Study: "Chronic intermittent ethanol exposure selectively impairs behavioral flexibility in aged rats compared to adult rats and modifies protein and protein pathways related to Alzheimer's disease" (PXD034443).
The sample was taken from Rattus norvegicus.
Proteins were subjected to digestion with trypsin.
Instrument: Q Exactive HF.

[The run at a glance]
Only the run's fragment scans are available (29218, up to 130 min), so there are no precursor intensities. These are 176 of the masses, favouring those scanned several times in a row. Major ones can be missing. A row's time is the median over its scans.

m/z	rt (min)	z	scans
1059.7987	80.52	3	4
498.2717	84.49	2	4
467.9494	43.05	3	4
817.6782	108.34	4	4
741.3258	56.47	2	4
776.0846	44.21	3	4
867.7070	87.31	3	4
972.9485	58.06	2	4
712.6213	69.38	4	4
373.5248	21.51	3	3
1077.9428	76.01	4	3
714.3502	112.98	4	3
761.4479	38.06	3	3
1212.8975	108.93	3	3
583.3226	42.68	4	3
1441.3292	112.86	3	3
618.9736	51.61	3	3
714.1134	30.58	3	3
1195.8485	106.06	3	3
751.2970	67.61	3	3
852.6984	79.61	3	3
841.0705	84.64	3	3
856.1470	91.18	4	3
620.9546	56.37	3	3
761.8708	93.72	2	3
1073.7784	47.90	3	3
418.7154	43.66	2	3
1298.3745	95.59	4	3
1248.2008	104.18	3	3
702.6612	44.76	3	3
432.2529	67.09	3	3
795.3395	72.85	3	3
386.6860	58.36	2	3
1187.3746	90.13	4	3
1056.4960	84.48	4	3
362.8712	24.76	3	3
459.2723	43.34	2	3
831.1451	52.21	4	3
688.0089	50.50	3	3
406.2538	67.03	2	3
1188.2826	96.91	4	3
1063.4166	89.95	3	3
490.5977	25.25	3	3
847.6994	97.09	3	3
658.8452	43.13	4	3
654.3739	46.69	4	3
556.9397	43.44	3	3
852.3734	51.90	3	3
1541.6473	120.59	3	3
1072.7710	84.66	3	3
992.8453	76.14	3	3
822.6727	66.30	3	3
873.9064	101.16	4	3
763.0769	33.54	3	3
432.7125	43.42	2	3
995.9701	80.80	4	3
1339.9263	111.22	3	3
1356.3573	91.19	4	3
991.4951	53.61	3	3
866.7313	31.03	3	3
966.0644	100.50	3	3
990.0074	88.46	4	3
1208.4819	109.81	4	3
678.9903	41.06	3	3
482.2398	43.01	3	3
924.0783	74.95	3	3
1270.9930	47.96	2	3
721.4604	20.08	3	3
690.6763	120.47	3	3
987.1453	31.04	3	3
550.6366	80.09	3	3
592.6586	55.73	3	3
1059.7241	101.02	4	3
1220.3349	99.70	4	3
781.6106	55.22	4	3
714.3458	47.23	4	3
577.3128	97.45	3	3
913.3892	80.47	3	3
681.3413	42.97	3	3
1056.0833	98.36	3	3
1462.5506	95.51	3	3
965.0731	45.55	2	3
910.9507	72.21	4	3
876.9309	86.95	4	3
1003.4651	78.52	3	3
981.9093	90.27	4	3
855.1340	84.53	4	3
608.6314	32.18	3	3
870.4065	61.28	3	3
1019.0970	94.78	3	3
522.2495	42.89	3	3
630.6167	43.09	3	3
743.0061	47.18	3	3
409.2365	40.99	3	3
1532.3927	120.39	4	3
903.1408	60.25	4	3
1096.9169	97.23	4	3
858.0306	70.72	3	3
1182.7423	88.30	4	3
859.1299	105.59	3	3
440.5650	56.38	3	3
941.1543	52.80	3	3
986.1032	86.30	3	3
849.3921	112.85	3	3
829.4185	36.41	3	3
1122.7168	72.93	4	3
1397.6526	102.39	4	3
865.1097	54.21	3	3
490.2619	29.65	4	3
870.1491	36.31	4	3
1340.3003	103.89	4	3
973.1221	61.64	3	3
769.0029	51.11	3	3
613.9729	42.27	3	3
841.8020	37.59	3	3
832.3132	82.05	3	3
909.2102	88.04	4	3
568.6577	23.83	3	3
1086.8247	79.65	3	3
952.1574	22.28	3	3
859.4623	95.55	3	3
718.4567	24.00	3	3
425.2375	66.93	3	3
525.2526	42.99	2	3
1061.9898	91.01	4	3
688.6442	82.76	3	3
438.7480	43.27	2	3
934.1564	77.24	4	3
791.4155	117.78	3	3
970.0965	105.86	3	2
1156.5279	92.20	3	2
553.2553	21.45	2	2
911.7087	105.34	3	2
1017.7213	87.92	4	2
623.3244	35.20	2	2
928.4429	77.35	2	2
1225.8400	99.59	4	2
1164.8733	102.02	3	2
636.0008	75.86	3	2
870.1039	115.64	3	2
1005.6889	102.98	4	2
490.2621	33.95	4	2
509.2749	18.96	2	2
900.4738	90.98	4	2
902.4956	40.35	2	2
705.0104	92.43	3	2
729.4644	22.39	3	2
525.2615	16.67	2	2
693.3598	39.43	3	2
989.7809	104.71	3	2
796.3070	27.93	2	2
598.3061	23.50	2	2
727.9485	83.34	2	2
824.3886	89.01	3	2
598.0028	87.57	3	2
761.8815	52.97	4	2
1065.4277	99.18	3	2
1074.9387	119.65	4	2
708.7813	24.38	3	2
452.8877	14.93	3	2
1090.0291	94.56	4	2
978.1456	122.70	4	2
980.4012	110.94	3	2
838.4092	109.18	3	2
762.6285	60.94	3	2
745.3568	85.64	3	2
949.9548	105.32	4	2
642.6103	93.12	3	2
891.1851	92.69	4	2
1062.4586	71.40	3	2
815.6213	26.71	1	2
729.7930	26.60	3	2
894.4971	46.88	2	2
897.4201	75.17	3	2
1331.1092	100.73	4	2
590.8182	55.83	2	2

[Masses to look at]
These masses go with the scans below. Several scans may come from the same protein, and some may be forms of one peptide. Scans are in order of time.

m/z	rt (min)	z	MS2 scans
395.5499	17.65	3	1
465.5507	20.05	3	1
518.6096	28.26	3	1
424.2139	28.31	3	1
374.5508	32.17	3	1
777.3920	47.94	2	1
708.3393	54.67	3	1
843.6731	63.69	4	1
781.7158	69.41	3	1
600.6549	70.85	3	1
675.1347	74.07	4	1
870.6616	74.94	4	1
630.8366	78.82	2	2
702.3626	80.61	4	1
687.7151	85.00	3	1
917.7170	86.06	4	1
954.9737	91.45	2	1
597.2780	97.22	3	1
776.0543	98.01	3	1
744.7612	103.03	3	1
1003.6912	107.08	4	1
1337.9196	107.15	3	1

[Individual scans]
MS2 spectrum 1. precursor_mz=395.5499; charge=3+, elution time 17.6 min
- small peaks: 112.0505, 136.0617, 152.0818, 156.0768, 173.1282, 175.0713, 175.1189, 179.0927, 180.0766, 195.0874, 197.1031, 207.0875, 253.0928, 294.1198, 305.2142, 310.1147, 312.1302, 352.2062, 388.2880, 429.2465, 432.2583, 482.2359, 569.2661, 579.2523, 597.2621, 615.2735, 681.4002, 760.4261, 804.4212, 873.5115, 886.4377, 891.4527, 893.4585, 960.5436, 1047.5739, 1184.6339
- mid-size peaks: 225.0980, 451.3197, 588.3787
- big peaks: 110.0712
Matches:
#1 HSSLGDHK[+304.2071] (very strong, 99%)
Source protein: SLIT-ROBO Rho GTPase activating protein 3 (Srgap3, A0A8I6GHT9)
Fragment annotation: immonium H at 110.0712 | int SS at 175.0713 | a2+ at 197.1031 | b2-H2O+ at 207.0875 | b2+ at 225.0980 | int DH at 253.0928 | b3-H2O+ at 294.1198 | whole tag at 305.2142 | int GDH at 310.1147 | b3+ at 312.1302 | y3++ at 352.2062 | y1+ at 451.3197 | b5+ at 482.2359 | a6+ at 569.2661 | b6-H2O+ at 579.2523 | y2+ at 588.3787 | b6+ at 597.2621 | y4+ at 760.4261 | y5+ at 873.5115 | y6+ at 960.5436 | y7+ at 1047.5739 | parent+ at 1184.6339

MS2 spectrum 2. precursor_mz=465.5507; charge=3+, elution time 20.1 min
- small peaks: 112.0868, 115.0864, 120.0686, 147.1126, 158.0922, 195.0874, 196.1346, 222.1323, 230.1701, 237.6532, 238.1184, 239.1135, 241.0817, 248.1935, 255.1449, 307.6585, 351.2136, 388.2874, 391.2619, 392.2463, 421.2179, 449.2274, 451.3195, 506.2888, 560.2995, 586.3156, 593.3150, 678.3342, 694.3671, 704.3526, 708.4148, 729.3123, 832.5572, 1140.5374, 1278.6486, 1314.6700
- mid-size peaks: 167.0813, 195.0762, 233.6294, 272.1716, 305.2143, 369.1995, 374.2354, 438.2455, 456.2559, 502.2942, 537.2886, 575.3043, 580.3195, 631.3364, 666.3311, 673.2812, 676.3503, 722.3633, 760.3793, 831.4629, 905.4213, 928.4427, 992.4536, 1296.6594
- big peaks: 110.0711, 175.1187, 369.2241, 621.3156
Matches:
#1 [+304.2071]-SGGDTHS[+79.9663]PPR (very strong, 99%)
Source protein: SLIT-ROBO Rho GTPase activating protein 3 (Srgap3, A0A8I6GHT9)
Fragment annotation: immonium H at 110.0711 | immonium R-NH3 at 112.0868 | y1-NH3+ at 158.0922 | y1+ at 175.1187 | int TH at 239.1135 | y2-NH3+ at 255.1449 | y2+ at 272.1716 | whole tag at 305.2143 | y3-H2O+ at 351.2136 | y3+ at 369.2241 | b1+ at 392.2463 | y4-H3PO4+ at 438.2455 | b3+ at 506.2888 | y5-H3PO4+ at 575.3043 | b4+ at 621.3156 | y5+ at 673.2812 | y6-H3PO4+ at 676.3503 | a5+ at 694.3671 | b5-H2O+ at 704.3526 | b5+ at 722.3633 | y9-H3PO4+ at 905.4213 | b7-H3PO4+ at 928.4427

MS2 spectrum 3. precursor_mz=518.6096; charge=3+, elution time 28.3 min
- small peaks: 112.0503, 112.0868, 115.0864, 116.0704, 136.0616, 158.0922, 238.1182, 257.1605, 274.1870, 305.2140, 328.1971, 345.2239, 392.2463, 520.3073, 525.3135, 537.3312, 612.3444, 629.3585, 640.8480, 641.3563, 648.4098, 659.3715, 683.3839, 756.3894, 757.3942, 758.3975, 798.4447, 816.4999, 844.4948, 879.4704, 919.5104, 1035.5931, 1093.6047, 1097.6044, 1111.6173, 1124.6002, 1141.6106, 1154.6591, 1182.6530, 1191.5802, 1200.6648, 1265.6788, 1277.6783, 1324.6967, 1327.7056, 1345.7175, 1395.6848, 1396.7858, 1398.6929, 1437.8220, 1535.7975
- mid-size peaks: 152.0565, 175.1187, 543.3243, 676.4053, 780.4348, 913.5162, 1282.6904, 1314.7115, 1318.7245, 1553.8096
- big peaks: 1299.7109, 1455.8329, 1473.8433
Matches:
#1 [+304.2071]-SQRPAS[+79.9663]PTAVR (very strong, 99%)
Source protein: Plakophilin 4 (Pkp4, F1M2K6)
Fragment annotation: immonium R-NH3 at 112.0868 | y1-NH3+ at 158.0922 | y1+ at 175.1187 | y2-NH3+ at 257.1605 | y2+ at 274.1870 | whole tag at 305.2140 | y3-NH3+ at 328.1971 | y3+ at 345.2239 | b1+ at 392.2463 | b2+ at 520.3073 | y5-H2O+ at 525.3135 | y5+ at 543.3243 | y6-H3PO4+ at 612.3444 | a3+ at 648.4098 | b3+ at 676.4053 | y7-H3PO4+ at 683.3839 | y8-H3PO4+ at 780.4348 | a5+ at 816.4999 | b5+ at 844.4948 | b6-H3PO4+ at 913.5162 | b8-H3PO4+ at 1111.6173 | b9-H3PO4+ at 1182.6530 | b8-H2O+ at 1191.5802 | parent+ at 1553.8096

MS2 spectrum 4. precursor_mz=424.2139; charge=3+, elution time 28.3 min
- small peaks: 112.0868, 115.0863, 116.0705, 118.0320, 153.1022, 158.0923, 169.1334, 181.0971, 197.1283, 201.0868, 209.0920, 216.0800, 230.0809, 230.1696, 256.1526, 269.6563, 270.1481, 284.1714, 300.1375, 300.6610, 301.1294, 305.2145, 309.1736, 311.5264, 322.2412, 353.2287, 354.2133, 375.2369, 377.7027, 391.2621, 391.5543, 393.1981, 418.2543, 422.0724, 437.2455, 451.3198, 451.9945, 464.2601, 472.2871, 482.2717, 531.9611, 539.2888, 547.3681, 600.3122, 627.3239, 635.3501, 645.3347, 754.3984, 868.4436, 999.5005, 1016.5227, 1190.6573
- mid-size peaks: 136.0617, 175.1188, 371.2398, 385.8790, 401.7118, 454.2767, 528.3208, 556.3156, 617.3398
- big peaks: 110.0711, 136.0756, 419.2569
Matches:
#1 [+304.2071]-NHYT[+79.9663]PVR (very strong, 99%)
Source protein: Shisa family member 6 (Shisa6, A0A8I6AEE6)
Fragment annotation: immonium H at 110.0711 | immonium R-NH3 at 112.0868 | immonium Y at 136.0756 | y1-NH3+ at 158.0923 | int PV-CO at 169.1334 | y1+ at 175.1188 | int PV at 197.1283 | b2-H2O++ at 269.6563 | b2-NH3++ at 270.1481 | int HY at 301.1294 | whole tag at 305.2145 | y5-H3PO4++ at 309.1736 | y3-H2O+ at 353.2287 | y3-NH3+ at 354.2133 | y3+ at 371.2398 | y6-H3PO4++ at 377.7027 | a1+ at 391.2621 | parent-H3PO4+++ at 391.5543 | b4-H3PO4++ at 401.7118 | b1+ at 419.2569 | y4-H3PO4+ at 454.2767 | a2+ at 528.3208 | b2-NH3+ at 539.2888 | b2+ at 556.3156 | y5-H3PO4+ at 617.3398 | y6-H3PO4+ at 754.3984

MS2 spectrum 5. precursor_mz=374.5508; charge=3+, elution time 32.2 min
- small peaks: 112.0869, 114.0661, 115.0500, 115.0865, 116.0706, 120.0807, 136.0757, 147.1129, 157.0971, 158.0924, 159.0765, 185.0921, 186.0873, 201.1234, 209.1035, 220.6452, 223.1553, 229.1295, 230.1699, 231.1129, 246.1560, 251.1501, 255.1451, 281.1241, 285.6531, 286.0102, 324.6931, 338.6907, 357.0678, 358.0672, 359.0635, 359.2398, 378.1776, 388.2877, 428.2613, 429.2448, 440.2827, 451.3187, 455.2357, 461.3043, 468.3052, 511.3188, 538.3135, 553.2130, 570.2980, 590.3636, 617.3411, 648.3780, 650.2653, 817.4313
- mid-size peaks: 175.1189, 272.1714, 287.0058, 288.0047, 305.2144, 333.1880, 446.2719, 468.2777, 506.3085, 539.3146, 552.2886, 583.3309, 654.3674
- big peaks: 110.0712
Matches:
#1 [+304.2071]-YAHLSAR (strong, 90%)
Fragment annotation: immonium H at 110.0712 | immonium R-NH3 at 112.0869 | immonium Y at 136.0757 | y1-NH3+ at 158.0924 | int SA at 159.0765 | y1+ at 175.1189 | int LS at 201.1234 | int AH at 209.1035 | int HL-CO at 223.1553 | y2-NH3+ at 229.1295 | y2+ at 246.1560 | int HL at 251.1501 | whole tag at 305.2144 | y3+ at 333.1880 | b3++ at 338.6907 | y4-H2O+ at 428.2613 | y4-NH3+ at 429.2448 | a1+ at 440.2827 | y4+ at 446.2719 | b1+ at 468.2777 | a2+ at 511.3188 | b2+ at 539.3146 | y5+ at 583.3309 | a3+ at 648.3780 | y6+ at 654.3674

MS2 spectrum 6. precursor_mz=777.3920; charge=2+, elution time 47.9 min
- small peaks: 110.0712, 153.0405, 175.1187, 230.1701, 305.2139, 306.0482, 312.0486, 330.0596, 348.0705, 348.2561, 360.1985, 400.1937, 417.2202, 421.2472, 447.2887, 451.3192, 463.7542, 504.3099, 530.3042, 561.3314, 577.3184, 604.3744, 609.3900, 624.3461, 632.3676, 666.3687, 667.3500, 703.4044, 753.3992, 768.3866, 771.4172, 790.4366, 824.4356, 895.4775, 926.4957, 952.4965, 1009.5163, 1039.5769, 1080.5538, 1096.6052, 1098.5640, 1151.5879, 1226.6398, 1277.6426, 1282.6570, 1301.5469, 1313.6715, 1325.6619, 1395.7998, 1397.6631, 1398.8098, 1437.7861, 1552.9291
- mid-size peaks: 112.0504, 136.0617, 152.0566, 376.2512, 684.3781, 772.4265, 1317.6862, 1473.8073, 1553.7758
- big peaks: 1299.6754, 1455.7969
Matches:
#1 [+304.2071]-AAGGAAS[+79.9663]PGLGGGAR (very strong, 99%)
Source protein: ubiquitinyl hydrolase 1 (Otud7a, A0ABK0LYK0)
Fragment annotation: y1+ at 175.1187 | whole tag at 305.2139 | a1+ at 348.2561 | y4+ at 360.1985 | b1+ at 376.2512 | y5-NH3+ at 400.1937 | y5+ at 417.2202 | b2+ at 447.2887 | b3+ at 504.3099 | y6+ at 530.3042 | b4+ at 561.3314 | a5+ at 604.3744 | b5+ at 632.3676 | y8-NH3+ at 667.3500 | y8+ at 684.3781 | b6+ at 703.4044 | y9-H3PO4+ at 753.3992 | parent-H2O++ at 768.3866 | b7-H3PO4+ at 772.4265 | y10-H3PO4+ at 824.4356 | y11-H3PO4+ at 895.4775 | b9-H3PO4+ at 926.4957 | y12-H3PO4+ at 952.4965 | y13-H3PO4+ at 1009.5163 | b10-H3PO4+ at 1039.5769 | y14-H3PO4+ at 1080.5538 | b11-H3PO4+ at 1096.6052 | parent+ at 1553.7758

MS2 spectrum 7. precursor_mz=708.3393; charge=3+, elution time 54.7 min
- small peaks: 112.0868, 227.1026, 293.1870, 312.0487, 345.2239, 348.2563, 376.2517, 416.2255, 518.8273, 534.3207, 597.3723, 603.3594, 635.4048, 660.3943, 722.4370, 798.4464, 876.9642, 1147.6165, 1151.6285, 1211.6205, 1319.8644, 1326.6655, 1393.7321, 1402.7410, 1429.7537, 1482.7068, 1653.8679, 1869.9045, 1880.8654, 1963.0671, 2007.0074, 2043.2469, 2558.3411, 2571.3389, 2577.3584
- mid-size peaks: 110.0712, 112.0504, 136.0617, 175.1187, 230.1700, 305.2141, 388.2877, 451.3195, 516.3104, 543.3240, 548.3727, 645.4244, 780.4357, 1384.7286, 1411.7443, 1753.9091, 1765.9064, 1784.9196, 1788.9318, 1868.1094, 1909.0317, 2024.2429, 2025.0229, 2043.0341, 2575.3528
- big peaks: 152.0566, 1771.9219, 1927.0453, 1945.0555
Relative to scan 3, the neutral mass is about 569.19 Da heavier. Shared peaks include scan 3's y1+, y3+ and y5+.
Matches:
#1 [+304.2071]-AAS[+79.9663]PYSQRPAS[+79.9663]PTAVR (moderate, 75%)
#2 [+304.2071]-AASPYS[+79.9663]QRPAS[+79.9663]PTAVR (very weak, 10%)
#3 [+304.2071]-AAS[+79.9663]PYS[+79.9663]QRPASPTAVR (very weak, 5%)
These differ only in where the modification sits.
Source protein: Plakophilin 4 (Pkp4, F1M2K6)
Fragment annotation for the leading candidate: immonium R-NH3 at 112.0868 | y1+ at 175.1187 | whole tag at 305.2141 | y3+ at 345.2239 | a1+ at 348.2563 | b1+ at 376.2517 | b3-H3PO4+ at 516.3104 | y5+ at 543.3240 | y8-H3PO4+ at 780.4357 | b8-H3PO4+ at 1147.6165 | y11-H3PO4+ at 1151.6285 | y13-H3PO4+ at 1411.7443 | b11-H3PO4+ at 1482.7068

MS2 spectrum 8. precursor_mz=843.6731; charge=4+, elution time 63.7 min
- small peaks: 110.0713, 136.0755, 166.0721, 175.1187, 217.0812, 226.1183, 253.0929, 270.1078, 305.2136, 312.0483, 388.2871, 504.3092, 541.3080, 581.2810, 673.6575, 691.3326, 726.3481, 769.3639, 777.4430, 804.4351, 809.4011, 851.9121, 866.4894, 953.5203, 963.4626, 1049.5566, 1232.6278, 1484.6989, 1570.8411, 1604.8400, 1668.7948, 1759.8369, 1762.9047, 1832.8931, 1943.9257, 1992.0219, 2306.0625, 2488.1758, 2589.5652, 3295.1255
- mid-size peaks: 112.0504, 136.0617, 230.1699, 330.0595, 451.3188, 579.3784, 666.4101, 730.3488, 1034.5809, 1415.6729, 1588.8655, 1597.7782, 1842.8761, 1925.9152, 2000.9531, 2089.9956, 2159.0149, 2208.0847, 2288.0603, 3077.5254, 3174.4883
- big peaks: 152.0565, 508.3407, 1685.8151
Matches:
#1 [+304.2071]-AQPAHRS[+79.9663]PADSLSGTTGASELSAESAGK[+304.2071] (very strong, 98%)
Source protein: Interferon regulatory factor 2 binding protein 2 (Irf2bp2, A0A8I5ZR43)
Fragment annotation: immonium H at 110.0713 | int SE at 217.0812 | int QP at 226.1183 | whole tag at 305.2136 | y1+ at 451.3188 | b2+ at 504.3092 | y2+ at 508.3407 | y3+ at 579.3784 | y4+ at 666.4101 | b17+++ at 673.6575 | b19+++ at 726.3481 | b20+++ at 769.3639 | y5-H2O+ at 777.4430 | b13++ at 851.9121 | y6+ at 866.4894 | y7+ at 953.5203 | b7-H3PO4+ at 1034.5809 | b10+ at 1415.6729 | b11-H2O+ at 1484.6989 | b12-H2O+ at 1597.7782 | b13-H3PO4+ at 1604.8400 | b14+ at 1759.8369 | b15-H3PO4+ at 1762.9047 | b15-H2O+ at 1842.8761 | b16-H2O+ at 1943.9257 | b18-H3PO4+ at 1992.0219 | b17-H2O+ at 2000.9531 | b18+ at 2089.9956 | b19-H2O+ at 2159.0149 | b20-H3PO4+ at 2208.0847 | b20-H2O+ at 2288.0603 | b20+ at 2306.0625 | b22-H2O+ at 2488.1758

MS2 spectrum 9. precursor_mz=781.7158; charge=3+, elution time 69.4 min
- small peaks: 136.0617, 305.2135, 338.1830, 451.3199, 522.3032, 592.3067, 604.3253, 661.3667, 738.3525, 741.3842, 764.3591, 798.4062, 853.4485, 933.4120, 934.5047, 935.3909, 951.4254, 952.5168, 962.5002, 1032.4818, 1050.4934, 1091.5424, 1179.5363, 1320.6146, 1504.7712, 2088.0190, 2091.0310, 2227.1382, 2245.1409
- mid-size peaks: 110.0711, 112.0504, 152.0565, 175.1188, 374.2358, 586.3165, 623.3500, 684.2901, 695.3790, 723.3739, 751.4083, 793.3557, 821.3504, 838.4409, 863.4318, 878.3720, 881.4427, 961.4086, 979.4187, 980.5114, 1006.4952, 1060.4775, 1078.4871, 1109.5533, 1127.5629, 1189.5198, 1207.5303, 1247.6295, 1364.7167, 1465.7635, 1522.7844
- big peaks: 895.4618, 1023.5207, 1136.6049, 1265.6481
Matches:
#1 [+304.2071]-S[+79.9663]PN[+0.9840]HGTVELQGSQTALYR (strong, 90%)
Source protein: Plakophilin 4 (Pkp4, F1M2K6)
Fragment annotation: immonium H at 110.0711 | y1+ at 175.1188 | whole tag at 305.2135 | y2+ at 338.1830 | y4+ at 522.3032 | b3-H3PO4+ at 586.3165 | y5+ at 623.3500 | b3+ at 684.2901 | b4-H3PO4+ at 723.3739 | y6+ at 751.4083 | a4+ at 793.3557 | b4+ at 821.3504 | y7+ at 838.4409 | b5+ at 878.3720 | b6-H3PO4+ at 881.4427 | y8+ at 895.4618 | a6+ at 951.4254 | b6-H2O+ at 961.4086 | b6+ at 979.4187 | b7-H3PO4+ at 980.5114 | y9-NH3+ at 1006.4952 | y9+ at 1023.5207 | a7+ at 1050.4934 | b7-H2O+ at 1060.4775 | b7+ at 1078.4871 | b8-H3PO4+ at 1109.5533 | y10+ at 1136.6049 | a8+ at 1179.5363 | b8-H2O+ at 1189.5198 | b8+ at 1207.5303 | y11-H2O+ at 1247.6295 | y11+ at 1265.6481 | b9+ at 1320.6146 | y12+ at 1364.7167 | y13+ at 1465.7635 | y14-H2O+ at 1504.7712 | y14+ at 1522.7844

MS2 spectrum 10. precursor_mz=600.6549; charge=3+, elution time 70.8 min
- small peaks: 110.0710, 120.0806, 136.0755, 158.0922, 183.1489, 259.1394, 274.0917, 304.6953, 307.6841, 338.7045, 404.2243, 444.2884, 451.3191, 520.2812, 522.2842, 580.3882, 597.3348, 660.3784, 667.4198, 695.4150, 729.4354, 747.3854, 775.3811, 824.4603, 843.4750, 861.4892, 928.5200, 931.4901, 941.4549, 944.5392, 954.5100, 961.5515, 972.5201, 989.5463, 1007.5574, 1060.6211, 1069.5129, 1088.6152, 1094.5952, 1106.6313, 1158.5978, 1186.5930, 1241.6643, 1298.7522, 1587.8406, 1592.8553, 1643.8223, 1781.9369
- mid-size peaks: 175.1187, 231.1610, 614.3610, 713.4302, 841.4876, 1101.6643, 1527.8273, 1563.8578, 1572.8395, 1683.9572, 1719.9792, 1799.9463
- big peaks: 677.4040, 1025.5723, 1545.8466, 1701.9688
Matches:
#1 [+304.2071]-RFS[+79.9663]PSQVPIQTR (very strong, 99%)
Source protein: Calmodulin-regulated spectrin-associated protein 2 (Camsap2, D4AEC2)
Fragment annotation: immonium F at 120.0806 | y1-NH3+ at 158.0922 | y1+ at 175.1187 | b1++ at 231.1610 | y2-NH3+ at 259.1394 | b2++ at 304.6953 | y5++ at 307.6841 | y3+ at 404.2243 | a2+ at 580.3882 | y5-NH3+ at 597.3348 | y5+ at 614.3610 | b3-H3PO4+ at 677.4040 | y6-H2O+ at 695.4150 | y6+ at 713.4302 | a3+ at 747.3854 | b3+ at 775.3811 | y7-NH3+ at 824.4603 | y7+ at 841.4876 | b5-H3PO4+ at 861.4892 | y8+ at 928.5200 | b5-H2O+ at 941.4549 | b6-H3PO4+ at 989.5463 | y9-H2O+ at 1007.5574 | y9+ at 1025.5723 | b6-H2O+ at 1069.5129 | b7-H3PO4+ at 1088.6152 | y10-H3PO4+ at 1094.5952 | a7+ at 1158.5978 | b7+ at 1186.5930 | y11-H3PO4+ at 1241.6643 | b9-H3PO4+ at 1298.7522 | parent+ at 1799.9463

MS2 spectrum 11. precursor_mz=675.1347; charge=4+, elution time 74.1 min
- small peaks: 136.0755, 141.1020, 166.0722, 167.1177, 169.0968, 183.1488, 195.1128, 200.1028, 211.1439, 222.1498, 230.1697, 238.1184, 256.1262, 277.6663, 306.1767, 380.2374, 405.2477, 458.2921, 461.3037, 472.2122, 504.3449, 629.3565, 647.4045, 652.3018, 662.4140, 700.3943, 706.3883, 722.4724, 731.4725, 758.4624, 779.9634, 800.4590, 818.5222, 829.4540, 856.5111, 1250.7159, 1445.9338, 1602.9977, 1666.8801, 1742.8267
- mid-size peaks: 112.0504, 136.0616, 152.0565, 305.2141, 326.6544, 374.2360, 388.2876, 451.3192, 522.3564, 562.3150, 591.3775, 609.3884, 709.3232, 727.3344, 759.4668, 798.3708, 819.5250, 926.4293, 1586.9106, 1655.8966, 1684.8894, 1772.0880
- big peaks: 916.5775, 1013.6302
Matches:
#1 [+304.2071]-S[+79.9663]PTGAQPASAK[+304.2071]PPPLSAK[+304.2071] (very strong, 99%)
Source protein: Interferon regulatory factor 2 binding protein 2 (Irf2bp2, A0A8I5ZR43)
Fragment annotation: int PA-CO at 141.1020 | int PP-CO at 167.1177 | int PA at 169.0968 | int PL-CO at 183.1488 | int PP at 195.1128 | int AQ at 200.1028 | int PL at 211.1439 | whole tag at 305.2141 | int PPPL at 405.2477 | y1+ at 451.3192 | b1+ at 472.2122 | y2-H2O+ at 504.3449 | y2+ at 522.3564 | y3-H2O+ at 591.3775 | y3+ at 609.3884 | b4-H3PO4+ at 629.3565 | b3-H2O+ at 652.3018 | int ASAK[+304.2071] at 662.4140 | b5-H3PO4+ at 700.3943 | b4-H2O+ at 709.3232 | y4+ at 722.4724 | b4+ at 727.3344 | int PASAK[+304.2071] at 759.4668 | b5+ at 798.3708 | y5+ at 819.5250 | y6+ at 916.5775 | b6+ at 926.4293 | y7+ at 1013.6302 | y8+ at 1445.9338 | b11-H3PO4+ at 1586.9106 | b11-H2O+ at 1666.8801 | b11+ at 1684.8894 | y12+ at 1772.0880

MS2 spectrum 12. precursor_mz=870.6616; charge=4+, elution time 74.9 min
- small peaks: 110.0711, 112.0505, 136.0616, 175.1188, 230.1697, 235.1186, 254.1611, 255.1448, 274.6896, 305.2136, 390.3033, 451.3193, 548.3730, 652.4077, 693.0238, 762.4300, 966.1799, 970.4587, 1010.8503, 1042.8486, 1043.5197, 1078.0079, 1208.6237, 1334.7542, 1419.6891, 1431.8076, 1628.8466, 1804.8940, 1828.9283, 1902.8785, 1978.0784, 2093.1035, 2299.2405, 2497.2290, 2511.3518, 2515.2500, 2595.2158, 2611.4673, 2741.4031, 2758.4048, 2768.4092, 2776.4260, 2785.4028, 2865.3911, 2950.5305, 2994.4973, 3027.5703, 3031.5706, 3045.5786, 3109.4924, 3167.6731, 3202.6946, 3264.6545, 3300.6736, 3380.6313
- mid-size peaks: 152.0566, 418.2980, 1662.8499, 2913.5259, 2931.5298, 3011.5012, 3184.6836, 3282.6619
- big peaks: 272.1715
Matches:
#1 [+304.2071]-LPHTGPADDGATRS[+79.9663]PS[+79.9663]IDS[+79.9663]IQK[+304.2071]DPR (moderate, 70%)
#2 [+304.2071]-LPHTGPADDGAT[+79.9663]RS[+79.9663]PSIDS[+79.9663]IQK[+304.2071]DPR (very weak, 10%)
#3 [+304.2071]-LPHTGPADDGAT[+79.9663]RSPS[+79.9663]IDS[+79.9663]IQK[+304.2071]DPR (very weak, 5%)
These differ only in where the modification sits.
Source protein: Plakophilin 4 (Pkp4, F1M2K6)
Fragment annotation for the leading candidate: immonium H at 110.0711 | y1+ at 175.1188 | y2-H2O+ at 254.1611 | y2-NH3+ at 255.1448 | y2+ at 272.1715 | whole tag at 305.2136 | a1+ at 390.3033 | b1+ at 418.2980 | b3+ at 652.4077 | b18-H3PO4++ at 1078.0079 | b9+ at 1208.6237 | b14-H3PO4+ at 1662.8499

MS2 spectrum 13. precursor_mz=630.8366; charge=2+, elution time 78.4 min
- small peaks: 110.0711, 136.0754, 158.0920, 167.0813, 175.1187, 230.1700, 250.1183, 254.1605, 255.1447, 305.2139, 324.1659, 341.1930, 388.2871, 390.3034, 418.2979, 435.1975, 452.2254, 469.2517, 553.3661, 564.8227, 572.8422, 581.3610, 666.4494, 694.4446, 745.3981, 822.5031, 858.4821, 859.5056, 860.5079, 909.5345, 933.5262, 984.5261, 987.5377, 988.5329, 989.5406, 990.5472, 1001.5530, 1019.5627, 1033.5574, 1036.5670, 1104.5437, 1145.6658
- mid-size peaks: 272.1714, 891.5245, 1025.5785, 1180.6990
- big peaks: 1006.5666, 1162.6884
Matches:
#1 [+304.2071]-LYLQS[+79.9663]PR (very strong, 99%)
Source protein: Plakophilin 4 (Pkp4, F1M2K6)
Fragment annotation: immonium Y at 136.0754 | y1-NH3+ at 158.0920 | y1+ at 175.1187 | y2-H2O+ at 254.1605 | y2-NH3+ at 255.1447 | y2+ at 272.1714 | whole tag at 305.2139 | y3-H3PO4+ at 341.1930 | a1+ at 390.3034 | b1+ at 418.2979 | y4-H3PO4+ at 469.2517 | a2+ at 553.3661 | b2+ at 581.3610 | a3+ at 666.4494 | b3+ at 694.4446 | y6-H3PO4+ at 745.3981 | b4+ at 822.5031 | b5-H3PO4+ at 891.5245

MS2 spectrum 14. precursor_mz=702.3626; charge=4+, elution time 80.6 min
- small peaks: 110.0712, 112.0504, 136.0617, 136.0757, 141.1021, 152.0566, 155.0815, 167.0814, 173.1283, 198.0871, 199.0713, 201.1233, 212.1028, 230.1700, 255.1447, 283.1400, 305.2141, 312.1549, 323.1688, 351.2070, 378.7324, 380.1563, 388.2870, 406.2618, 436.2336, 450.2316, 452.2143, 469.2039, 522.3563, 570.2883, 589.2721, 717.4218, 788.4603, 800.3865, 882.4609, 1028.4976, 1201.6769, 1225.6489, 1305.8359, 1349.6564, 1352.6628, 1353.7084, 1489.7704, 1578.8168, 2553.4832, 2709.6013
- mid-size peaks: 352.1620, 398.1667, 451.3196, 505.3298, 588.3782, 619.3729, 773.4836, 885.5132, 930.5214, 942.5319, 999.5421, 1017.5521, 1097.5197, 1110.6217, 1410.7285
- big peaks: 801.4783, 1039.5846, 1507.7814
Matches:
#1 [+304.2071]-TVNT[+79.9663]VESLAPGGADAPGPAEHK[+304.2071] (very strong, 99%)
Source protein: ubiquitinyl hydrolase 1 (Otud7a, A0ABK0LYK0)
Fragment annotation: immonium H at 110.0712 | int PG at 155.0815 | int SL-CO at 173.1283 | int SL at 201.1233 | int PGG at 212.1028 | int APGG at 283.1400 | whole tag at 305.2141 | int APGP at 323.1688 | int PGGAD at 398.1667 | b1+ at 406.2618 | y1+ at 451.3196 | int PGPAE at 452.2143 | int PGGADA at 469.2039 | b2+ at 505.3298 | y2+ at 588.3782 | int PGPAEH at 589.2721 | b3+ at 619.3729 | y3+ at 717.4218 | y4+ at 788.4603 | b4+ at 800.3865 | b5-H3PO4+ at 801.4783 | y5+ at 885.5132 | b6-H3PO4+ at 930.5214 | y6+ at 942.5319 | b7-H3PO4+ at 1017.5521 | b6+ at 1028.4976 | y7+ at 1039.5846 | b7-H2O+ at 1097.5197 | y8+ at 1110.6217 | b9-H3PO4+ at 1201.6769 | y9+ at 1225.6489 | y11+ at 1353.7084 | y12+ at 1410.7285 | y13-H2O+ at 1489.7704 | y13+ at 1507.7814 | y14+ at 1578.8168

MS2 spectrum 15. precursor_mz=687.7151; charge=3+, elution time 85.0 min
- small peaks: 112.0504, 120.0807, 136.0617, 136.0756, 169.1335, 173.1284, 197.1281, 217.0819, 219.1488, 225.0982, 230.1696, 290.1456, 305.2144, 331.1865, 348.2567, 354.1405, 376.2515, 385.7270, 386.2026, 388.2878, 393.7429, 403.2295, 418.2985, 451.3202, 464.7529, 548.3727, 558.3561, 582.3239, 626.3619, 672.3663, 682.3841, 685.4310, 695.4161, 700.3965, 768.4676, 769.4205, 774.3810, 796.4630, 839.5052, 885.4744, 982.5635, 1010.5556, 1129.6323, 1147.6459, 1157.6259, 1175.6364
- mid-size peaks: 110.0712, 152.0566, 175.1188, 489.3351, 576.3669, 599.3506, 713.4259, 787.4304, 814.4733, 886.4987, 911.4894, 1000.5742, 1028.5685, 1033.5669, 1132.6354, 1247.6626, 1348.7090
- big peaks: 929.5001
Matches:
#1 [+304.2071]-AISHTDVFVSTPVLDR (very strong, 99%)
Source protein: Shisa family member 6 (Shisa6, A0A8I6AEE6)
Fragment annotation: immonium H at 110.0712 | immonium F at 120.0807 | int PV-CO at 169.1335 | y1+ at 175.1188 | int PV at 197.1281 | int TD at 217.0819 | int SH at 225.0982 | y2+ at 290.1456 | whole tag at 305.2144 | a1+ at 348.2567 | int HTD at 354.1405 | b1+ at 376.2515 | y3-NH3+ at 386.2026 | y3+ at 403.2295 | b2+ at 489.3351 | a3+ at 548.3727 | b3-H2O+ at 558.3561 | b3+ at 576.3669 | y5-NH3+ at 582.3239 | y5+ at 599.3506 | b10-H2O++ at 672.3663 | y6-H2O+ at 682.3841 | a4+ at 685.4310 | b4-H2O+ at 695.4161 | y6+ at 700.3965 | b4+ at 713.4259 | y7-H2O+ at 769.4205 | y7+ at 787.4304 | b5-H2O+ at 796.4630 | b5+ at 814.4733 | y8+ at 886.4987 | b6-H2O+ at 911.4894 | b6+ at 929.5001 | a7+ at 1000.5742 | b7-H2O+ at 1010.5556 | b7+ at 1028.5685 | y9+ at 1033.5669 | y10+ at 1132.6354 | a8+ at 1147.6459 | b8-H2O+ at 1157.6259 | b8+ at 1175.6364 | y11+ at 1247.6626 | y12+ at 1348.7090

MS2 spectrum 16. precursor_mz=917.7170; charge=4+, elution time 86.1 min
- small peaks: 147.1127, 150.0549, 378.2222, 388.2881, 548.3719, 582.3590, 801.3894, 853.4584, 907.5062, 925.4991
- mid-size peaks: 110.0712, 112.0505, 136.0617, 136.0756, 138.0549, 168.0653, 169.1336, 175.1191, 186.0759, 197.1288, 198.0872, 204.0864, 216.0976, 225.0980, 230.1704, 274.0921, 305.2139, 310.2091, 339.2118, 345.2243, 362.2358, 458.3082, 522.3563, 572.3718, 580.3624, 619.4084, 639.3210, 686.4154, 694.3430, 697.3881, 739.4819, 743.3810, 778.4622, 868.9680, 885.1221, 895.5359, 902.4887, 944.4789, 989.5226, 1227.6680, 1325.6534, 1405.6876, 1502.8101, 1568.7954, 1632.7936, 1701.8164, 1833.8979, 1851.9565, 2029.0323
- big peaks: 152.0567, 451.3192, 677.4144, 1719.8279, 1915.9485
Matches:
#1 [+304.2071]-SHPSLSTTNQQM[+15.9949]SPVIQSVGSTSSS[+79.9663]PALLGIR (moderate, 65%)
#2 [+304.2071]-SHPSLSTTNQQM[+15.9949]SPVIQSVGSTSS[+79.9663]SPALLGIR (very weak, 20%)
These differ only in where the modification sits.
Source protein: Plakophilin 4 (Pkp4, F1M2K6)
Fragment annotation for the leading candidate: immonium H at 110.0712 | y1+ at 175.1191 | whole tag at 305.2139 | y3+ at 345.2243 | y4+ at 458.3082 | y7+ at 739.4819 | b11++ at 743.3810 | y9-H3PO4+ at 895.5359 | y13-H3PO4+ at 1227.6680 | y13+ at 1325.6534 | b12-CH4SO+ at 1568.7954 | b12+ at 1632.7936 | b13-H2O+ at 1701.8164 | b13+ at 1719.8279 | y18+ at 1851.9565 | b15+ at 1915.9485 | b16+ at 2029.0323

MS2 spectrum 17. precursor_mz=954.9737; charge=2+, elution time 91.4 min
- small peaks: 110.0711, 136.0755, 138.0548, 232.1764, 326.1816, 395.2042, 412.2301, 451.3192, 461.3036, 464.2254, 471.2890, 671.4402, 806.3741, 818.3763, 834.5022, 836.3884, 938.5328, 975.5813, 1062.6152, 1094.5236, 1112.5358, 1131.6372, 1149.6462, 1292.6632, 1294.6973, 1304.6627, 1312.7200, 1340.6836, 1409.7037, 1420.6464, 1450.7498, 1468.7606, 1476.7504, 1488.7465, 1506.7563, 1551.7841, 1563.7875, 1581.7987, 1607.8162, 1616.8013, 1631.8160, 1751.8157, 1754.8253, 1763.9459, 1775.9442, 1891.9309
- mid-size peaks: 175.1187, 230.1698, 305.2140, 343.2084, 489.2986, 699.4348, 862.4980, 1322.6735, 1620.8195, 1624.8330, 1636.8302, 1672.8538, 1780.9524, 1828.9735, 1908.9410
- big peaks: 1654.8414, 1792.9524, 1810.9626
Matches:
#1 [+304.2071]-PSPIYISSYSS[+79.9663]PAR (strong, 95%)
Source protein: Plakophilin 4 (Pkp4, F1M2K6)
Fragment annotation: immonium Y at 136.0755 | y1+ at 175.1187 | whole tag at 305.2140 | y3-NH3+ at 326.1816 | y3+ at 343.2084 | y4-H3PO4+ at 412.2301 | a2+ at 461.3036 | b2-H2O+ at 471.2890 | b2+ at 489.2986 | a4+ at 671.4402 | b4+ at 699.4348 | a5+ at 834.5022 | y8-H3PO4+ at 836.3884 | b5+ at 862.4980 | b6+ at 975.5813 | b7+ at 1062.6152 | y10-H3PO4+ at 1112.5358 | b8-H2O+ at 1131.6372 | b8+ at 1149.6462 | b9-H2O+ at 1294.6973 | b9+ at 1312.7200 | y12-H3PO4+ at 1322.6735 | y13-H3PO4+ at 1409.7037 | y12+ at 1420.6464 | b11-H3PO4+ at 1468.7606 | parent+ at 1908.9410

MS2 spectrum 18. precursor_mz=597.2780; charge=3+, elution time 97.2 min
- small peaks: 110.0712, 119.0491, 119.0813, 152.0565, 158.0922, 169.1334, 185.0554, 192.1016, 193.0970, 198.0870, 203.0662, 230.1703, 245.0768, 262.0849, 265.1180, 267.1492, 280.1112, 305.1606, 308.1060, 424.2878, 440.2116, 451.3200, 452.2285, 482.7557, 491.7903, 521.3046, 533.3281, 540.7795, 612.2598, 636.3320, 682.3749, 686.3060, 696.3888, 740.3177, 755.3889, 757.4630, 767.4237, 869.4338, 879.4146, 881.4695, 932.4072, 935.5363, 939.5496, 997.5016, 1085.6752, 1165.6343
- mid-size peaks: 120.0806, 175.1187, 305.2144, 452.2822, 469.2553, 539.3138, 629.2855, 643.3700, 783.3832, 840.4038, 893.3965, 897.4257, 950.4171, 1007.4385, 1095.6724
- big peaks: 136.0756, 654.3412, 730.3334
Matches:
#1 [+304.2071]-FSDEGGYTC[+57.0215]FFR (very strong, 99%)
Source protein: Myelin-oligodendrocyte glycoprotein (Mog, Q63345)
Fragment annotation: immonium F at 120.0806 | immonium Y at 136.0756 | y1-NH3+ at 158.0922 | y1+ at 175.1187 | int SD-H2O at 185.0554 | int SD at 203.0662 | int DE at 245.0768 | int TC[+57.0215] at 262.0849 | int YT at 265.1180 | int C[+57.0215]F-CO at 280.1112 | y2-NH3+ at 305.1606 | whole tag at 305.2144 | int C[+57.0215]F at 308.1060 | a1+ at 424.2878 | y3-NH3+ at 452.2285 | b1+ at 452.2822 | y3+ at 469.2553 | b2-H2O+ at 521.3046 | b2+ at 539.3138 | y4-NH3+ at 612.2598 | y4+ at 629.2855 | b3-H2O+ at 636.3320 | b3+ at 654.3412 | y5+ at 730.3334 | a4+ at 755.3889 | b4+ at 783.3832 | b5+ at 840.4038 | a6+ at 869.4338 | b6-H2O+ at 879.4146 | y6+ at 893.3965 | b6+ at 897.4257 | y7-H2O+ at 932.4072 | y7+ at 950.4171 | y8+ at 1007.4385

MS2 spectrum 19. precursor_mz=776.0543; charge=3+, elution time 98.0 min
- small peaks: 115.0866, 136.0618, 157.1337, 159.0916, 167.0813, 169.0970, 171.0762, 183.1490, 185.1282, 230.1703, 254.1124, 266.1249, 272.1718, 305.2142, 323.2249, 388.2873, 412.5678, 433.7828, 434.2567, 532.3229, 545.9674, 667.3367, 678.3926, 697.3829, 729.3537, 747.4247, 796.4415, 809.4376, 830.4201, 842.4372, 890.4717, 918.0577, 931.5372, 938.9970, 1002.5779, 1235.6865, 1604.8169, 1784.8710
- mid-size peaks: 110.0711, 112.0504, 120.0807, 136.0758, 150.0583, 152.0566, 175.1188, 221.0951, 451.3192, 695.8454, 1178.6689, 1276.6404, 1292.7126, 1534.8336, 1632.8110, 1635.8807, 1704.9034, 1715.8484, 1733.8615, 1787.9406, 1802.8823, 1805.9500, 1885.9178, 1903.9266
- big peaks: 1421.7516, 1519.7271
Matches:
#1 [+304.2071]-EK[+304.2071]S[+79.9663]QDGGELTSTALAM (very strong, 99%)
Source protein: Homer protein homolog 3 (Homer3, Q9Z2X5)
Fragment annotation: y1+ at 150.0583 | int AL-CO at 157.1337 | int AL at 185.1282 | y2+ at 221.0951 | whole tag at 305.2142 | b2++ at 433.7828 | b1+ at 434.2567 | b4-H3PO4++ at 532.3229 | b6++ at 667.3367 | b7++ at 695.8454 | b5-H3PO4+ at 1178.6689 | b6-H3PO4+ at 1235.6865 | b5+ at 1276.6404 | b7-H3PO4+ at 1292.7126 | b8-H3PO4+ at 1421.7516 | b8+ at 1519.7271 | b9-H3PO4+ at 1534.8336 | a9+ at 1604.8169 | b9+ at 1632.8110 | b10-H3PO4+ at 1635.8807 | b10-H2O+ at 1715.8484 | b10+ at 1733.8615 | b11-H2O+ at 1802.8823 | b12-H2O+ at 1903.9266

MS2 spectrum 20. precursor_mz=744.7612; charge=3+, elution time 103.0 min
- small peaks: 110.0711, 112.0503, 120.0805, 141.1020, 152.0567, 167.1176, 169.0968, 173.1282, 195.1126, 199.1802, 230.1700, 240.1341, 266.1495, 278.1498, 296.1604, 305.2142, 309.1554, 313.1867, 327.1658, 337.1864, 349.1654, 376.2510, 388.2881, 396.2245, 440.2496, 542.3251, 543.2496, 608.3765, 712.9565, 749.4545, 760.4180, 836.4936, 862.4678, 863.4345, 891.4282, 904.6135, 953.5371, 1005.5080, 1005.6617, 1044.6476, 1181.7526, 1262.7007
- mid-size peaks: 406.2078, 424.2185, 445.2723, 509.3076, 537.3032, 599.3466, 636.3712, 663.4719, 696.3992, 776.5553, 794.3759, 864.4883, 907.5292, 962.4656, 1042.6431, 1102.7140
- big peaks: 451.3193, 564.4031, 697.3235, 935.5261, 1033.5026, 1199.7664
Matches:
#1 [+304.2071]-AS[+79.9663]PGPPAAPPTQLVLK[+304.2071] (very strong, 99%)
Source protein: ubiquitinyl hydrolase 1 (Otud7a, A0ABK0LYK0)
Fragment annotation: int PA-CO at 141.1020 | int PP-CO at 167.1176 | int PA at 169.0968 | int PP at 195.1126 | int PAA at 240.1341 | int PPA at 266.1495 | int PPT-H2O at 278.1498 | int PPT at 296.1604 | whole tag at 305.2142 | int PTQ-H2O at 309.1554 | int PTQ at 327.1658 | int PPAA at 337.1864 | b1+ at 376.2510 | int PPTQ at 424.2185 | int PTQL at 440.2496 | b2-H3PO4+ at 445.2723 | y1+ at 451.3193 | int PPTQL at 537.3032 | b3-H3PO4+ at 542.3251 | b2+ at 543.2496 | y2+ at 564.4031 | b4-H3PO4+ at 599.3466 | int PPTQLV at 636.3712 | y3+ at 663.4719 | b5-H3PO4+ at 696.3992 | b4+ at 697.3235 | y4+ at 776.5553 | b5+ at 794.3759 | a6+ at 863.4345 | b7-H3PO4+ at 864.4883 | b6+ at 891.4282 | y5+ at 904.6135 | b8-H3PO4+ at 935.5261 | b7+ at 962.4656 | a8+ at 1005.5080 | y6+ at 1005.6617 | b8+ at 1033.5026 | y7+ at 1102.7140 | y8-H2O+ at 1181.7526 | y8+ at 1199.7664

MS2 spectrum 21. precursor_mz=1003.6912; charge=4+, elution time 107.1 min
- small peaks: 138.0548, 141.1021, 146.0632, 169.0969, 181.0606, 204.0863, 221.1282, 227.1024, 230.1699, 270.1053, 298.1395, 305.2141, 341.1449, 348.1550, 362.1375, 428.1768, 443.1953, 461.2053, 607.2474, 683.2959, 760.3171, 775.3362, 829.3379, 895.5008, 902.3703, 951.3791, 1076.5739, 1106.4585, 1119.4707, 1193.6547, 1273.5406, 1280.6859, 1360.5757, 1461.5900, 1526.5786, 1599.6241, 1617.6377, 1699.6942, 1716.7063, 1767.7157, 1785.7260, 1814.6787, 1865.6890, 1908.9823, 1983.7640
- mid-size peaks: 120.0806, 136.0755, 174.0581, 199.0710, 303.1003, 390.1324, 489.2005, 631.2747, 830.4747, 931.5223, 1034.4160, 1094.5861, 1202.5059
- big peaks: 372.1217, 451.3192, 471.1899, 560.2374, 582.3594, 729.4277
Matches:
#1 [+42.0106]-MESVAAESAPAPENEHSQET[+79.9663]PESNSSVYTTFMK[+304.2071] (very weak, 30%)
#2 [+42.0106]-MESVAAES[+79.9663]APAPENEHSQETPESNSSVYTTFMK[+304.2071] (very weak, 25%)
#3 [+42.0106]-MESVAAESAPAPENEHS[+79.9663]QETPESNSSVYTTFMK[+304.2071] (very weak, 15%)
#4 [+42.0106]-MESVAAESAPAPENEHSQETPES[+79.9663]NSSVYTTFMK[+304.2071] (very weak, 10%)
These differ only in where the modification sits.
Source protein: 5'-AMP-activated protein kinase subunit gamma-1 (Prkag1, P80385), if the peptide is right
Fragment annotation for the leading candidate: immonium F at 120.0806 | immonium Y at 136.0755 | int AP-CO at 141.1021 | a1+ at 146.0632 | int AP at 169.0969 | b1+ at 174.0581 | int PE at 227.1024 | int APE at 298.1395 | b2+ at 303.1003 | whole tag at 305.2141 | int PEN at 341.1449 | a3+ at 362.1375 | b3-H2O+ at 372.1217 | b3+ at 390.1324 | int PESN at 428.1768 | y1+ at 451.3192 | a4+ at 461.2053 | b4-H2O+ at 471.1899 | b4+ at 489.2005 | b5+ at 560.2374 | y2+ at 582.3594 | int PENEH at 607.2474 | b6+ at 631.2747 | y3+ at 729.4277 | b7+ at 760.3171 | b8-H2O+ at 829.3379 | y4+ at 830.4747 | y5+ at 931.5223 | y6-H2O+ at 1076.5739 | y6+ at 1094.5861 | y7+ at 1193.6547 | y8+ at 1280.6859

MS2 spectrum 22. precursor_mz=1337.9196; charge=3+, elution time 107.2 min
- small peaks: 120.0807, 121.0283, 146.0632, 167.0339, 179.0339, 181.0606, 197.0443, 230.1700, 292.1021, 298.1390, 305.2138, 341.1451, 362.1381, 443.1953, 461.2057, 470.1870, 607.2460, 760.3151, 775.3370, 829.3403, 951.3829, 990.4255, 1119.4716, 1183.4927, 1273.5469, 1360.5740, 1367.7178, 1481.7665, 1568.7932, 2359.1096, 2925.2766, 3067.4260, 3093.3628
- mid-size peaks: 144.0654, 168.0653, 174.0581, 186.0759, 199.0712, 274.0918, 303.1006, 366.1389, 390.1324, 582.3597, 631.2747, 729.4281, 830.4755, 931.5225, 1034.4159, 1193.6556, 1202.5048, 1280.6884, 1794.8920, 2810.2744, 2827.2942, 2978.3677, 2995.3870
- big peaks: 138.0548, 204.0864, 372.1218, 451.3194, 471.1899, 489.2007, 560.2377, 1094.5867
Matches:
#1 [+42.0106]-MESVAAESAPAPENEHSQET[+79.9663]PESNSSVYTTFMK[+304.2071] (weak, 55%)
#2 [+42.0106]-MESVAAESAPAPENEHS[+79.9663]QETPESNSSVYTTFMK[+304.2071] (very weak, 30%)
#3 [+42.0106]-MESVAAES[+79.9663]APAPENEHSQETPESNSSVYTTFMK[+304.2071] (very weak, 10%)
These differ only in where the modification sits.
Source protein: 5'-AMP-activated protein kinase subunit gamma-1 (Prkag1, P80385)
Fragment annotation for the leading candidate: immonium F at 120.0807 | a1+ at 146.0632 | b1+ at 174.0581 | int APE at 298.1390 | b2+ at 303.1006 | whole tag at 305.2138 | int PEN at 341.1451 | a3+ at 362.1381 | b3-H2O+ at 372.1218 | b3+ at 390.1324 | y1+ at 451.3194 | a4+ at 461.2057 | int PENE at 470.1870 | b4-H2O+ at 471.1899 | b4+ at 489.2007 | b5+ at 560.2377 | y2+ at 582.3597 | int PENEH at 607.2460 | b6+ at 631.2747 | y3+ at 729.4281 | b7+ at 760.3151 | b8-H2O+ at 829.3403 | y4+ at 830.4755 | y5+ at 931.5225 | y6+ at 1094.5867 | y7+ at 1193.6556 | y8+ at 1280.6884 | y9+ at 1367.7178 | y10+ at 1481.7665 | y11+ at 1568.7932 | y13+ at 1794.8920 | y18-H3PO4+ at 2359.1096 | y25-H3PO4+ at 3067.4260

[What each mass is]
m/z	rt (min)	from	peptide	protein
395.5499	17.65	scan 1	HSSLGDHK[+304.2071]	Srgap3
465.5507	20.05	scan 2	[+304.2071]-SGGDTHS[+79.9663]PPR	Srgap3
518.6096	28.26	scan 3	[+304.2071]-SQRPAS[+79.9663]PTAVR	Pkp4
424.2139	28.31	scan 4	[+304.2071]-NHYT[+79.9663]PVR	Shisa6
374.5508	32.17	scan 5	[+304.2071]-YAHLSAR	-
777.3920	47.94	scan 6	[+304.2071]-AAGGAAS[+79.9663]PGLGGGAR	Otud7a
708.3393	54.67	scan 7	[+304.2071]-AAS[+79.9663]PYSQRPAS[+79.9663]PTAVR (site uncertain)	Pkp4
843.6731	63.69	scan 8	[+304.2071]-AQPAHRS[+79.9663]PADSLSGTTGASELSAESAGK[+304.2071]	Irf2bp2
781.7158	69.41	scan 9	[+304.2071]-S[+79.9663]PN[+0.9840]HGTVELQGSQTALYR	Pkp4
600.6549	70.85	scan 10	[+304.2071]-RFS[+79.9663]PSQVPIQTR	Camsap2
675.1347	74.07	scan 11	[+304.2071]-S[+79.9663]PTGAQPASAK[+304.2071]PPPLSAK[+304.2071]	Irf2bp2
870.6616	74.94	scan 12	[+304.2071]-LPHTGPADDGATRS[+79.9663]PS[+79.9663]IDS[+79.9663]IQK[+304.2071]DPR (site uncertain)	Pkp4
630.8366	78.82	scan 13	[+304.2071]-LYLQS[+79.9663]PR	Pkp4
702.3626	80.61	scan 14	[+304.2071]-TVNT[+79.9663]VESLAPGGADAPGPAEHK[+304.2071]	Otud7a
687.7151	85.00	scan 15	[+304.2071]-AISHTDVFVSTPVLDR	Shisa6
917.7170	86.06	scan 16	[+304.2071]-SHPSLSTTNQQM[+15.9949]SPVIQSVGSTSSS[+79.9663]PALLGIR (site uncertain)	Pkp4
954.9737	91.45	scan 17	[+304.2071]-PSPIYISSYSS[+79.9663]PAR	Pkp4
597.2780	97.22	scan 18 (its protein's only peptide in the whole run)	[+304.2071]-FSDEGGYTC[+57.0215]FFR	Mog (rests on one peptide)
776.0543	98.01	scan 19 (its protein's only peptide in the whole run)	[+304.2071]-EK[+304.2071]S[+79.9663]QDGGELTSTALAM	Homer3 (rests on one peptide)
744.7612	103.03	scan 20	[+304.2071]-AS[+79.9663]PGPPAAPPTQLVLK[+304.2071]	Otud7a
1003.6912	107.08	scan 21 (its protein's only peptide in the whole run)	[+42.0106]-MESVAAESAPAPENEHSQET[+79.9663]PESNSSVYTTFMK[+304.2071] (only a guess)	Prkag1, if the peptide is right (rests on one peptide)
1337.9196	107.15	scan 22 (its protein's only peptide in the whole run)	[+42.0106]-MESVAAESAPAPENEHSQET[+79.9663]PESNSSVYTTFMK[+304.2071] (site uncertain)	Prkag1 (rests on one peptide)

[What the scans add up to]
- Scans 1 and 2: 2 peptides of SLIT-ROBO Rho GTPase activating protein 3 (Srgap3, A0A8I6GHT9). These scans cover residues 873-882 and 951-958 of its 1104 residues.
- Scans 3, 7, 9, 12, 13, 16 and 17: 7 peptides of Plakophilin 4 (Pkp4, F1M2K6). These scans cover residues 226-241, 382-399, 452-476, 980-1011, 1045-1058 and 1085-1091 of its 1146 residues.
- Scans 4 and 15: 2 peptides of Shisa family member 6 (Shisa6, A0A8I6AEE6). These scans cover residues 256-262 and 476-491 of its 553 residues.
- Scans 6, 14 and 20: 3 peptides of ubiquitinyl hydrolase 1 (Otud7a, A0ABK0LYK0). These scans cover residues 719-734, 752-766 and 837-858 of its 937 residues.
- Scans 8 and 11: 2 peptides of Interferon regulatory factor 2 binding protein 2 (Irf2bp2, A0A8I5ZR43). These scans cover residues 71-88 and 244-271 of its 571 residues.